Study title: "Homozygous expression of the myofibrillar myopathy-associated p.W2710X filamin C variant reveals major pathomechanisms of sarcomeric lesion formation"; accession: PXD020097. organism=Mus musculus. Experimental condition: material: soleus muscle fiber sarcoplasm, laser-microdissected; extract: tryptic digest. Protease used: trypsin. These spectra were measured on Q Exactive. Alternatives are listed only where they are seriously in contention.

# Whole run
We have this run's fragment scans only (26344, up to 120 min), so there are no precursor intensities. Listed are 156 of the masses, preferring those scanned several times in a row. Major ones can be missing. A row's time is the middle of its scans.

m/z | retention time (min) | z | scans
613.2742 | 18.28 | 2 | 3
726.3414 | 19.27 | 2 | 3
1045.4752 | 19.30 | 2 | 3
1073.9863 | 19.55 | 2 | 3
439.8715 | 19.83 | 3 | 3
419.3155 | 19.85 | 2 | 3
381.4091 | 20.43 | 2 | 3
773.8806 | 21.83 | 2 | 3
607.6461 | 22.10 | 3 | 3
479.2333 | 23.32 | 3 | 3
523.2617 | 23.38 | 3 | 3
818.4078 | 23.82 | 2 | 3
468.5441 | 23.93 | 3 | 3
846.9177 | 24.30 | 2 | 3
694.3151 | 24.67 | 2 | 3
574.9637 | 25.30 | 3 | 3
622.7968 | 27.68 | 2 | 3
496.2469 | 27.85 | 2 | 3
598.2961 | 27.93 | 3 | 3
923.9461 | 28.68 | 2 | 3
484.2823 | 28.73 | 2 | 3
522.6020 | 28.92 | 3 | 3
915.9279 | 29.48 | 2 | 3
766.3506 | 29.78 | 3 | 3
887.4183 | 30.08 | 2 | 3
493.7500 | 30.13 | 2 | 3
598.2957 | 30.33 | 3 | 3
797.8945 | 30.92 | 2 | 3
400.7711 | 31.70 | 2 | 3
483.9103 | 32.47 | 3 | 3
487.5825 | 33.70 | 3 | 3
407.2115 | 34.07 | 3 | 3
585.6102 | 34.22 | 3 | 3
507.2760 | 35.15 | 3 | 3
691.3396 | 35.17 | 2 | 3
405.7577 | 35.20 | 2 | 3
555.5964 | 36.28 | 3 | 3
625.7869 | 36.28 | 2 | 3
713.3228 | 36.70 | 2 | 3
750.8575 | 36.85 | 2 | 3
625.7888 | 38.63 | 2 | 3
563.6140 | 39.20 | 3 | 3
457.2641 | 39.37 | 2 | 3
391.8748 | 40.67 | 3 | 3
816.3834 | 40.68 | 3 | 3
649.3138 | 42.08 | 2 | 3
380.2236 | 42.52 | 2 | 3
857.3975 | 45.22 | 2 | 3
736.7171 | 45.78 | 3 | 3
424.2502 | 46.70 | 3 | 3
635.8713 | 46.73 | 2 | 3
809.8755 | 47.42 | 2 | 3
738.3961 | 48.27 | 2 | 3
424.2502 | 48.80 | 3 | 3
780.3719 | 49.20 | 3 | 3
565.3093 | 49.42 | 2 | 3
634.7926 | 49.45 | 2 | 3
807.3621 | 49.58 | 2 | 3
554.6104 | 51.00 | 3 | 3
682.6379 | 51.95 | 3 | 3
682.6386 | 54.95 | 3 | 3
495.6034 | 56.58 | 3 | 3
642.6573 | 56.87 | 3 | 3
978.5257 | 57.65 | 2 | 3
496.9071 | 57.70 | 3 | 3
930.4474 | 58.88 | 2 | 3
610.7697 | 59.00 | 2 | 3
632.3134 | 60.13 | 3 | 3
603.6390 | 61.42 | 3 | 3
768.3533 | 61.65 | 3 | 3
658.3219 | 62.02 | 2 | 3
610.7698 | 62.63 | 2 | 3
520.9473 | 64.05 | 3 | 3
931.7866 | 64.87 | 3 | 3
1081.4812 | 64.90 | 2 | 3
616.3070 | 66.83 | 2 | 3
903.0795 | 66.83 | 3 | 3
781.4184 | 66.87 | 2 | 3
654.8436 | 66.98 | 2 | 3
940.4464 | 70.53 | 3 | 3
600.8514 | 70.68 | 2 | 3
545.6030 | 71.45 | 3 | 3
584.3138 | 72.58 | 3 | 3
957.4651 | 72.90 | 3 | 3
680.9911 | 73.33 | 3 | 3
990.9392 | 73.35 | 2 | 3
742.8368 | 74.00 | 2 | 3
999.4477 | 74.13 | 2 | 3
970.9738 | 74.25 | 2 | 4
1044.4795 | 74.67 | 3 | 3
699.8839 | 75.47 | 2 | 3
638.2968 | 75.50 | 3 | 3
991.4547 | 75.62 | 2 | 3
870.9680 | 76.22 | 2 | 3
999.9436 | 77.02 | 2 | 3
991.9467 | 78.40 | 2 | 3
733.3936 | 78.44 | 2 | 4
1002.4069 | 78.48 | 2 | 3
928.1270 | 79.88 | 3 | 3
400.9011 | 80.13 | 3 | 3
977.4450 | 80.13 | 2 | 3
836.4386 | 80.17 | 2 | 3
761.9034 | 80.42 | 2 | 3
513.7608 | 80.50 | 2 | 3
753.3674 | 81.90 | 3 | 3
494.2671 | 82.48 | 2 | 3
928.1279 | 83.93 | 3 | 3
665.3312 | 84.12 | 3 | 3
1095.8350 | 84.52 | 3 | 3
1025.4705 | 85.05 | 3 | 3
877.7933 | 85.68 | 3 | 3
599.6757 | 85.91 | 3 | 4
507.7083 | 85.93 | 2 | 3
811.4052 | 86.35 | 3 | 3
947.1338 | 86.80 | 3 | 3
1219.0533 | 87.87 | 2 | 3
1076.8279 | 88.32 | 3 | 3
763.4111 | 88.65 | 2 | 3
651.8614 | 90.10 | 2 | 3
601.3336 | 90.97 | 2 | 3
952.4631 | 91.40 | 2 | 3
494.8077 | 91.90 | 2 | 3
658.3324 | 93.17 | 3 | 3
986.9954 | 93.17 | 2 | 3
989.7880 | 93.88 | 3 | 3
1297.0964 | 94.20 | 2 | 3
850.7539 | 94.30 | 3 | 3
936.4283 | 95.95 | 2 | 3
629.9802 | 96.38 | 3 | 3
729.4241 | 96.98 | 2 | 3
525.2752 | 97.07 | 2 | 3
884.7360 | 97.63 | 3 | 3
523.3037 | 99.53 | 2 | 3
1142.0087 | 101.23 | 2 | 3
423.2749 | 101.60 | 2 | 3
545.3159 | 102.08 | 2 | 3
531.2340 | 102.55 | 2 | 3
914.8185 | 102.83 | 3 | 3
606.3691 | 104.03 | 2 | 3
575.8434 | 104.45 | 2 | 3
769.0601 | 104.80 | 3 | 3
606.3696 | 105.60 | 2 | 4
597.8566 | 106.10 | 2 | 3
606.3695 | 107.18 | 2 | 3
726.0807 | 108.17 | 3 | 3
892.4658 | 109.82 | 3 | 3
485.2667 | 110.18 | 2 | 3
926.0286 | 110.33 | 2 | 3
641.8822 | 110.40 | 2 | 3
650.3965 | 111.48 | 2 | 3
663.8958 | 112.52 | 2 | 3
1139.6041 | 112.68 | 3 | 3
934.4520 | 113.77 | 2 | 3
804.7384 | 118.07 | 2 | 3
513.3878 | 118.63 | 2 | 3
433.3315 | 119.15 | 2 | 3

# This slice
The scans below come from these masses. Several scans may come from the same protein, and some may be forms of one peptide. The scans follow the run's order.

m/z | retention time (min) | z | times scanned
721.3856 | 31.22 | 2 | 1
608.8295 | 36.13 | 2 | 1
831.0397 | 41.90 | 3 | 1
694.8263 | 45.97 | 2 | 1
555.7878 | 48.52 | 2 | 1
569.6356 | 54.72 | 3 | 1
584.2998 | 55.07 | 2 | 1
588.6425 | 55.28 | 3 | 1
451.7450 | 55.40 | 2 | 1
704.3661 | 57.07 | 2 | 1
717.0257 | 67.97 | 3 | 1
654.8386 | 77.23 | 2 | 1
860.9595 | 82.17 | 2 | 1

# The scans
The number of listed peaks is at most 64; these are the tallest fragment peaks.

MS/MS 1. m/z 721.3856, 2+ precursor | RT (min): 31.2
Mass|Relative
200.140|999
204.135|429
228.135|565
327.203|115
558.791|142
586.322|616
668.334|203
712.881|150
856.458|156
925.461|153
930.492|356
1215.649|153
Fragment assignments: 200.140 = a2 | 586.322 = y6 | 228.135 = b2 | 204.135 = y2 | 930.492 = y9 | 856.458 = b8 | 712.881 = prec-NH3++ | 327.203 = b3
Putative peptide: [Carbamidomethyl]-GIVNATKDPDAVGK (35%)
From: NADH dehydrogenase [ubiquinone] 1 alpha subcomplex subunit 9, mitochondrial (Ndufa9, Q9DC69), if the peptide is right

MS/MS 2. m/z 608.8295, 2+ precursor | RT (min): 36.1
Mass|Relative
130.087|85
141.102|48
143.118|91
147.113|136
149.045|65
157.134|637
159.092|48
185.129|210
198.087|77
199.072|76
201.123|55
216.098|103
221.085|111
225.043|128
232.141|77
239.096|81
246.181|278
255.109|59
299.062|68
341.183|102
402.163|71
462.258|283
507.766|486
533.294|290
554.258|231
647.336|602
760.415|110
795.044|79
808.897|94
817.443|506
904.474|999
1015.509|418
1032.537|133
Fragment assignments: 904.474 = y9 | 157.134 = a2 | 647.336 = y6 | 817.443 = y8 | 507.766 = y10-H2O++ | 1015.509 = y10-NH3 | 533.294 = y5 | 462.258 = y4 | 246.181 = y2 | 185.129 = b2 | 147.113 = y1 | 1032.537 = y10 | 760.415 = y7 | 216.098 = internal QS | 130.087 = y1-NH3 | 198.087 = internal QS-H2O | 402.163 = internal NASE
Putative peptide: ALQSGINASEVK (99%)
From: Nebulin (Neb, A0A571BF46)

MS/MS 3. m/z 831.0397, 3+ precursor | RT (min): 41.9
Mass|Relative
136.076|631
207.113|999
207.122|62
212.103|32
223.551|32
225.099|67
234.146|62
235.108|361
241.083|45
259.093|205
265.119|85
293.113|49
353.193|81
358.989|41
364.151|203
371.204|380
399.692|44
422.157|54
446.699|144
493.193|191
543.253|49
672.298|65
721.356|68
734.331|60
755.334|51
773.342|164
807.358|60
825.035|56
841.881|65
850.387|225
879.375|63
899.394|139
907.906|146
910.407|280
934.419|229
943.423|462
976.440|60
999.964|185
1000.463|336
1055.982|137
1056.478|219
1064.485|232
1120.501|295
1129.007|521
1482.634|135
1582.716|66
Fragment assignments: 207.113 = a2 | 136.076 = immonium Y | 1129.007 = y19++ | 943.423 = y16++ | 371.204 = y3 | 235.108 = b2 | 1000.463 = y17++ isotope | 1120.501 = y10-H2O | 910.407 = y8 | 1064.485 = y18++ | 934.419 = y16-H2O++ | 850.387 = y14++ | 1056.478 = y18-NH3++ isotope | 259.093 = internal EE | 364.151 = b3 | 493.193 = b4 | 999.964 = y17++ | 773.342 = y7 | 907.906 = y15++ | 446.699 = y8-H2O++ | 899.394 = y15-NH3++ | 1055.982 = y18-NH3++ | 1482.634 = b12 | 265.119 = internal YE-CO | 353.193 = y3-H2O | 225.099 = internal HS | 672.298 = y6 | 841.881 = y14-NH3++ | 234.146 = y2 | 807.358 = y20+++ | 825.035 = prec-H2O+++ | 422.157 = internal YEE | 755.334 = y7-H2O | 293.113 = internal YE | 543.253 = y5 | 241.083 = internal EE-H2O
Putative peptide: AYEEIADEERFEVHTEGDHSK (99%)
From: Myomesin 2 (Myom2, Q14BI5)

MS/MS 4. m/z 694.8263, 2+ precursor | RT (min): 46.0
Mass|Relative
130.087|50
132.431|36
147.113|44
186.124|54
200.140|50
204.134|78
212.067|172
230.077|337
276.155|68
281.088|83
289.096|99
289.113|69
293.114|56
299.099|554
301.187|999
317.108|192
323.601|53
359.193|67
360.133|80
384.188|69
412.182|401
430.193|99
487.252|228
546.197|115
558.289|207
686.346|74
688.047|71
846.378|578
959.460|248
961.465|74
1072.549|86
Fragment assignments: 301.187 = y3 | 846.378 = y8 | 299.099 = b3-H2O | 412.182 = b4-H2O | 230.077 = b2 | 959.460 = y9 | 487.252 = y5 | 558.289 = y6 | 317.108 = b3 | 212.067 = b2-H2O | 430.193 = b4 | 289.096 = internal C[Carbamidomethyl]Q | 1072.549 = y10 | 360.133 = internal C[Carbamidomethyl]QA | 204.134 = y2 | 686.346 = y7 | 289.113 = a3 | 186.124 = y2-H2O | 130.087 = y1-NH3 | 147.113 = y1
Putative peptide: [Carbamidomethyl]-DGSLIC[Carbamidomethyl]QAGEPGK (70%)
From: Myomesin 2 (Myom2, Q14BI5), if the peptide is right

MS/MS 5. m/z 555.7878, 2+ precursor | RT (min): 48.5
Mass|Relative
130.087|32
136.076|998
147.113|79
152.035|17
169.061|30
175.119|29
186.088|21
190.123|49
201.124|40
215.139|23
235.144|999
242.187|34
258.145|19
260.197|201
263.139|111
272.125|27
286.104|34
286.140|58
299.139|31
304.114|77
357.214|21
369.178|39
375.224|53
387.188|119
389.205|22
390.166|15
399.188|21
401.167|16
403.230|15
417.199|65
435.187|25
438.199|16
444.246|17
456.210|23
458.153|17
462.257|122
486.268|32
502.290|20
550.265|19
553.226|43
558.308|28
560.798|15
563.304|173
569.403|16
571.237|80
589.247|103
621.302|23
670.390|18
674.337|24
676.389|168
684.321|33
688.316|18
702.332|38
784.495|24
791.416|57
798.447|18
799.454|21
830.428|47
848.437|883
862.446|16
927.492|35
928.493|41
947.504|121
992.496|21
Fragment assignments: 235.144 = a2 | 136.076 = immonium Y | 848.437 = y8 | 260.197 = y2 | 563.304 = y5 | 676.389 = y6 | 462.257 = y4 | 947.504 = y9 | 387.188 = internal GDIT | 263.139 = b2 | 147.113 = y1 | 304.114 = internal TSD | 417.199 = internal DITS | 286.140 = internal GDI | 791.416 = y7 | 375.224 = y3 | 830.428 = y8-H2O | 242.187 = y2-H2O | 286.104 = internal TSD-H2O | 130.087 = y1-NH3 | 272.125 = internal VGD | 435.187 = b4 | 215.139 = internal IT | 357.214 = y3-H2O | 444.246 = y4-H2O
Putative peptide: YVGDITSDIK (99%)
From: Nebulin (Neb, A0A571BF46)
Likely also present: GQEDLKEQLAM[Oxidation]VER (3+), giving 175.119 = y1 | 186.088 = b2 | 403.230 = y3 | 550.265 = y4 | 621.302 = y5 | 862.446 = y7

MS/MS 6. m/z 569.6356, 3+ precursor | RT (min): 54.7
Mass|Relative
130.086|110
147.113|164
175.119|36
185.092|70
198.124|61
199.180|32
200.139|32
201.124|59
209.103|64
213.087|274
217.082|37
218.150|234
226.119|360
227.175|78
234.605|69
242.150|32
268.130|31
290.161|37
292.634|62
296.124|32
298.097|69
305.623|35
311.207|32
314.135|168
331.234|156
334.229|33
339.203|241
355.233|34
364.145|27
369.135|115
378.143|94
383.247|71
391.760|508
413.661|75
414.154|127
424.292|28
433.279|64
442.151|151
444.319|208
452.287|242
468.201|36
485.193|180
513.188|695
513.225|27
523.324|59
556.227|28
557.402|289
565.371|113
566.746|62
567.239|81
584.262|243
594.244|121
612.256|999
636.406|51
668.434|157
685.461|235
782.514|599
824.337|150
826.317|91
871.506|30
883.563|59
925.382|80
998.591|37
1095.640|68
Fragment assignments: 612.256 = b6 | 513.188 = b5 | 782.514 = y7 | 391.760 = y7++ | 226.119 = internal PQ | 557.402 = y5 | 213.087 = internal PD | 584.262 = a6 | 452.287 = internal PQIL | 339.203 = internal PQI | 685.461 = y6 | 218.150 = y2 | 444.319 = y4 | 485.193 = a5 | 314.135 = internal PDT | 147.113 = y1 | 668.434 = y6-NH3 | 331.234 = y3 | 442.151 = b4 | 824.337 = b8 | 414.154 = a4 | 594.244 = b6-H2O | 369.135 = internal C[Carbamidomethyl]HA | 565.371 = internal PQILL | 130.086 = y1-NH3 | 567.239 = b11-NH3++ | 925.382 = b9 | 227.175 = internal IL | 383.247 = y7-NH3++ | 185.092 = internal PD-CO | 298.097 = internal C[Carbamidomethyl]H | 1095.640 = y10 | 433.279 = y8-H2O++ | 209.103 = internal HA | 566.746 = b11-H2O++ | 198.124 = internal PQ-CO | 883.563 = y8 | 201.124 = y2-NH3 | 636.406 = internal PQILLA | 217.082 = internal DT | 998.591 = y9 | 468.201 = internal C[Carbamidomethyl]HAV | 355.233 = internal QIL | 242.150 = internal QI | 199.180 = internal IL-CO | 296.124 = internal PDT-H2O | 200.139 = y2-H2O
Putative peptide: GSC[Carbamidomethyl]HAVPDTPQILLAK (99%)
From: Nebulin (Neb, A0A571BF46)

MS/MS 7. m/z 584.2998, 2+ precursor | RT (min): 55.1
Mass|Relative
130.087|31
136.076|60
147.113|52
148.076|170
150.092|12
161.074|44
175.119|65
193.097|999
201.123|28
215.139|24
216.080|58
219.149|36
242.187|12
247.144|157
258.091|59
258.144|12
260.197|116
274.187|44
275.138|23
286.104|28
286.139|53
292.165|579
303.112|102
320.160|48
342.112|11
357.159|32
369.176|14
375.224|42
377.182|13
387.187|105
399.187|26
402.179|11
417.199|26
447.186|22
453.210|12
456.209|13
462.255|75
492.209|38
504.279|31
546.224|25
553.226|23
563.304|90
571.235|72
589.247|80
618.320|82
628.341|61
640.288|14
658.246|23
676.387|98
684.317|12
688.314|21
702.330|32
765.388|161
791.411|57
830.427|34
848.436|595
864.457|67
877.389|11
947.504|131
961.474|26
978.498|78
Relative to scan 5, the neutral mass is about 57.02 Da heavier. Recurring here: that scan's y2, y3, y4, y5, y6, y7, y8 and y9. Shifted by that mass: scan 5's b2 to 320.160, b4 to 492.209.
Fragment assignments: 193.097 = a1 | 848.436 = y8 | 292.165 = a2 | 947.504 = y9 | 260.197 = y2 | 387.187 = internal GDIT | 676.387 = y6 | 563.304 = y5 | 462.255 = y4 | 136.076 = immonium Y | 791.411 = y7 | 286.139 = internal GDI | 147.113 = y1 | 320.160 = b2 | 375.224 = y3 | 492.209 = b4 | 830.427 = y8-H2O | 130.087 = y1-NH3 | 417.199 = internal DITS | 215.139 = internal IT | 377.182 = b3 | 242.187 = y2-H2O
Putative peptide: [Carbamidomethyl]-YVGDITSDIK (85%)
From: Nebulin (Neb, A0A571BF46)

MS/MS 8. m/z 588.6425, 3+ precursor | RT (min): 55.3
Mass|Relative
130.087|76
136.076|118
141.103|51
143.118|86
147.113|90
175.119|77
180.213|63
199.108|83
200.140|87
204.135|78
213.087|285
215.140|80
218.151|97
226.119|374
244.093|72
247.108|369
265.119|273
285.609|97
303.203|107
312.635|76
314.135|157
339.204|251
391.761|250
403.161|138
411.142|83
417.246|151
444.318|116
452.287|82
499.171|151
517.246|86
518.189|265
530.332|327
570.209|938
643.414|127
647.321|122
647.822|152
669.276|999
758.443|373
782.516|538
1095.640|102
Fragment assignments: 669.276 = b6 | 570.209 = b5 | 782.516 = y7 | 226.119 = internal PQ | 213.087 = internal PD | 339.204 = internal PQI | 391.761 = y7++ | 314.135 = internal PDT | 499.171 = b4 | 444.318 = y4 | 1095.640 = y10 | 218.151 = y2 | 285.609 = b5++ | 147.113 = y1 | 200.140 = y2-H2O | 199.108 = internal TP | 452.287 = internal PQIL | 130.087 = y1-NH3
Putative peptide: [Carbamidomethyl]-GSC[Carbamidomethyl]HAVPDTPQILLAK (35%)
From: Nebulin (Neb, A0A571BF46), if the peptide is right

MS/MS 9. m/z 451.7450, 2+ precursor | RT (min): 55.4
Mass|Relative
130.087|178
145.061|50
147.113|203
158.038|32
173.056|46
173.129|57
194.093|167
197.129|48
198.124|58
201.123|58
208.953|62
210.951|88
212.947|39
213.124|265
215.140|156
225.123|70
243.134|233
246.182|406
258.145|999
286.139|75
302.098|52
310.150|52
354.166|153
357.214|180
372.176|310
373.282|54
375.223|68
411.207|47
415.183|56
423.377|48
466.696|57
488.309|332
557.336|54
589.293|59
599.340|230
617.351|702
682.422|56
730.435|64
Fragment assignments: 258.145 = a2 | 617.351 = y5 | 246.182 = y2 | 488.309 = y4 | 372.176 = internal ELE | 243.134 = internal LE | 599.340 = y5-H2O | 147.113 = y1 | 357.214 = y3-H2O | 130.087 = y1-NH3 | 215.140 = internal LE-CO | 354.166 = internal ELE-H2O | 286.139 = b2 | 225.123 = internal LE-H2O | 375.223 = y3 | 730.435 = y6 | 415.183 = b3 | 145.061 = a1 | 173.056 = b1
Putative peptide: [Carbamidomethyl]-DLELEVK (85%)
From: Nebulin (Neb, A0A571BF46)

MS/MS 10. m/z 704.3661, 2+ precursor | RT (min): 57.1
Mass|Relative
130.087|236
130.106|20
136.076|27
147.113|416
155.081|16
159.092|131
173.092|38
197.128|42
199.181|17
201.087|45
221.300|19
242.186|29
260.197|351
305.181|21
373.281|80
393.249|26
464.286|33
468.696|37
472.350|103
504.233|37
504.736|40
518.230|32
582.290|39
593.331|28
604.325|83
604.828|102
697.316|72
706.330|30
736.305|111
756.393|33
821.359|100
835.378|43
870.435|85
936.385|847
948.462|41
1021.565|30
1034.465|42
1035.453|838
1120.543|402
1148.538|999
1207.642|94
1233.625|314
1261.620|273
Fragment assignments: 1148.538 = b9 | 936.385 = b7 | 1035.453 = b8 | 147.113 = y1 | 1120.543 = a9 | 260.197 = y2 | 1233.625 = a10 | 1261.620 = b10 | 130.087 = y1-NH3 | 159.092 = immonium W | 472.350 = y4 | 604.828 = y9++ isotope | 821.359 = b6 | 1207.642 = y9 | 604.325 = y9++ | 373.281 = y3 | 201.087 = b2 | 173.092 = a2 | 468.696 = b7++ | 518.230 = b8++ | 706.330 = b5 | 1021.565 = y8 | 242.186 = y2-H2O | 136.076 = immonium Y
Putative peptide: AEWYRDDVLLK (99%)
From: Myomesin 2 (Myom2, Q14BI5)

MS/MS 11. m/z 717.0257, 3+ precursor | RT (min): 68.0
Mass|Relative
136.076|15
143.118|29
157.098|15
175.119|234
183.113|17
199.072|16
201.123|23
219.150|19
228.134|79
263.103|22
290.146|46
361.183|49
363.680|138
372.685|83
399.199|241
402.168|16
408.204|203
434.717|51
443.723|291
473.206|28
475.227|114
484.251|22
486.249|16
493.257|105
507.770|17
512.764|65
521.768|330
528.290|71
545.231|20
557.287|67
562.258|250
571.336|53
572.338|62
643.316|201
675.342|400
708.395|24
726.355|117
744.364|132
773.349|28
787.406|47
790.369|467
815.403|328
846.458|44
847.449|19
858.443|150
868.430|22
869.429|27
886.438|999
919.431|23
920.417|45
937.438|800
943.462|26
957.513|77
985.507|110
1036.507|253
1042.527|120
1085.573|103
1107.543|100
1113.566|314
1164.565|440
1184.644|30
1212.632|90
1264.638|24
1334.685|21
Fragment assignments: 886.438 = b10 | 937.438 = y8 | 790.369 = y7 | 1164.565 = y11 | 675.342 = y6 | 521.768 = b12++ | 815.403 = b9 | 1113.566 = b13 | 443.723 = b10++ | 1036.507 = y9 | 562.258 = y5 | 399.199 = b9-H2O++ | 175.119 = y1 | 408.204 = b9++ | 643.316 = b7 | 858.443 = a10 | 363.680 = b8-H2O++ | 744.364 = b8 | 1042.527 = b12 | 726.355 = b8-H2O | 475.227 = y4 | 985.507 = b11 | 493.257 = b11++ | 1085.573 = a13 | 1107.543 = y10 | 1212.632 = b14 | 372.685 = b8++ | 228.134 = internal AVG | 957.513 = a11 | 528.290 = b6 | 557.287 = b13++ | 512.764 = b12-H2O++ | 434.717 = b10-H2O++ | 361.183 = y3 | 787.406 = a9 | 290.146 = y2 | 920.417 = y8-NH3 | 1184.644 = a14 | 773.349 = y7-NH3 | 201.123 = internal IS | 919.431 = y8-H2O | 484.251 = b11-H2O++ | 263.103 = internal FD | 868.430 = b10-H2O | 545.231 = y5-NH3 | 183.113 = internal IS-H2O | 157.098 = internal GV
Putative peptide: RGTGGVDTAAVGAVFDISNADR (99%)
From: Creatine kinase M-type (Ckm, P07310)

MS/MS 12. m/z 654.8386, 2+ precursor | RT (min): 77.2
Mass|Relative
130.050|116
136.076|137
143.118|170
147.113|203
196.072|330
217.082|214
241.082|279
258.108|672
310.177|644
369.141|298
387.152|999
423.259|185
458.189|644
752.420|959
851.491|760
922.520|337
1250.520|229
Fragment assignments: 387.152 = b3 | 752.420 = y6 | 851.491 = y7 | 258.108 = b2 | 458.189 = b4 | 310.177 = y2 | 922.520 = y8 | 369.141 = b3-H2O | 241.082 = b2-NH3 | 217.082 = internal SE | 147.113 = y1 | 423.259 = y3 | 136.076 = immonium Y | 130.050 = b1
Putative peptide: [Formyl]-TQEAVSELIYK (85%)
From: Nebulin (Neb, A0A571BF46)

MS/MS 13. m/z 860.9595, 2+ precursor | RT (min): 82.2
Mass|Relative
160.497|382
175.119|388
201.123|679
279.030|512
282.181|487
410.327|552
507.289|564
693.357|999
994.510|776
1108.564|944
Fragment assignments: 693.357 = y6 | 1108.564 = y10 | 994.510 = y9 | 201.123 = b2 | 507.289 = y4 | 282.181 = b3-H2O
Putative peptide: LSVEALNSLTGEFK[Formyl]GK (40%)
From: Creatine kinase M-type (Ckm, P07310), if the peptide is right

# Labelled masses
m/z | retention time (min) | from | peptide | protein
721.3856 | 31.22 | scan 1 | [Carbamidomethyl]-GIVNATKDPDAVGK (only a guess) | Ndufa9, if the peptide is right
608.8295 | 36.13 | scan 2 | ALQSGINASEVK | Neb
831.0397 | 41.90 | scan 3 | AYEEIADEERFEVHTEGDHSK | Myom2
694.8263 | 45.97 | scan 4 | [Carbamidomethyl]-DGSLIC[Carbamidomethyl]QAGEPGK (uncertain) | Myom2, if the peptide is right
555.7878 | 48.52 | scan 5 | YVGDITSDIK | Neb
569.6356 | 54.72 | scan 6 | GSC[Carbamidomethyl]HAVPDTPQILLAK | Neb
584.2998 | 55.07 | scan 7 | [Carbamidomethyl]-YVGDITSDIK | Neb
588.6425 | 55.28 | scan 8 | [Carbamidomethyl]-GSC[Carbamidomethyl]HAVPDTPQILLAK (only a guess) | Neb, if the peptide is right
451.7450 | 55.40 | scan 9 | [Carbamidomethyl]-DLELEVK | Neb
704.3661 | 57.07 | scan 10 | AEWYRDDVLLK | Myom2
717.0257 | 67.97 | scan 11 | RGTGGVDTAAVGAVFDISNADR | Ckm
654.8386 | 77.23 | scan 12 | [Formyl]-TQEAVSELIYK | Neb
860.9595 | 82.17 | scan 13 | LSVEALNSLTGEFK[Formyl]GK (only a guess) | Ckm, if the peptide is right

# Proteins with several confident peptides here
- Scans 2, 5, 6, 7, 9 and 12: 5 peptides of Nebulin (Neb, A0A571BF46). These scans cover residues 5381-5392, 5771-5781, 5805-5814, 6350-6365 and 6738-6744 of its 7488 residues. Scan 8 may belong here too.
- Scans 3 and 10: 2 peptides of Myomesin 2 (Myom2, Q14BI5). These scans cover residues 314-324 and 946-966 of its 1463 residues. Scan 4 may belong here too.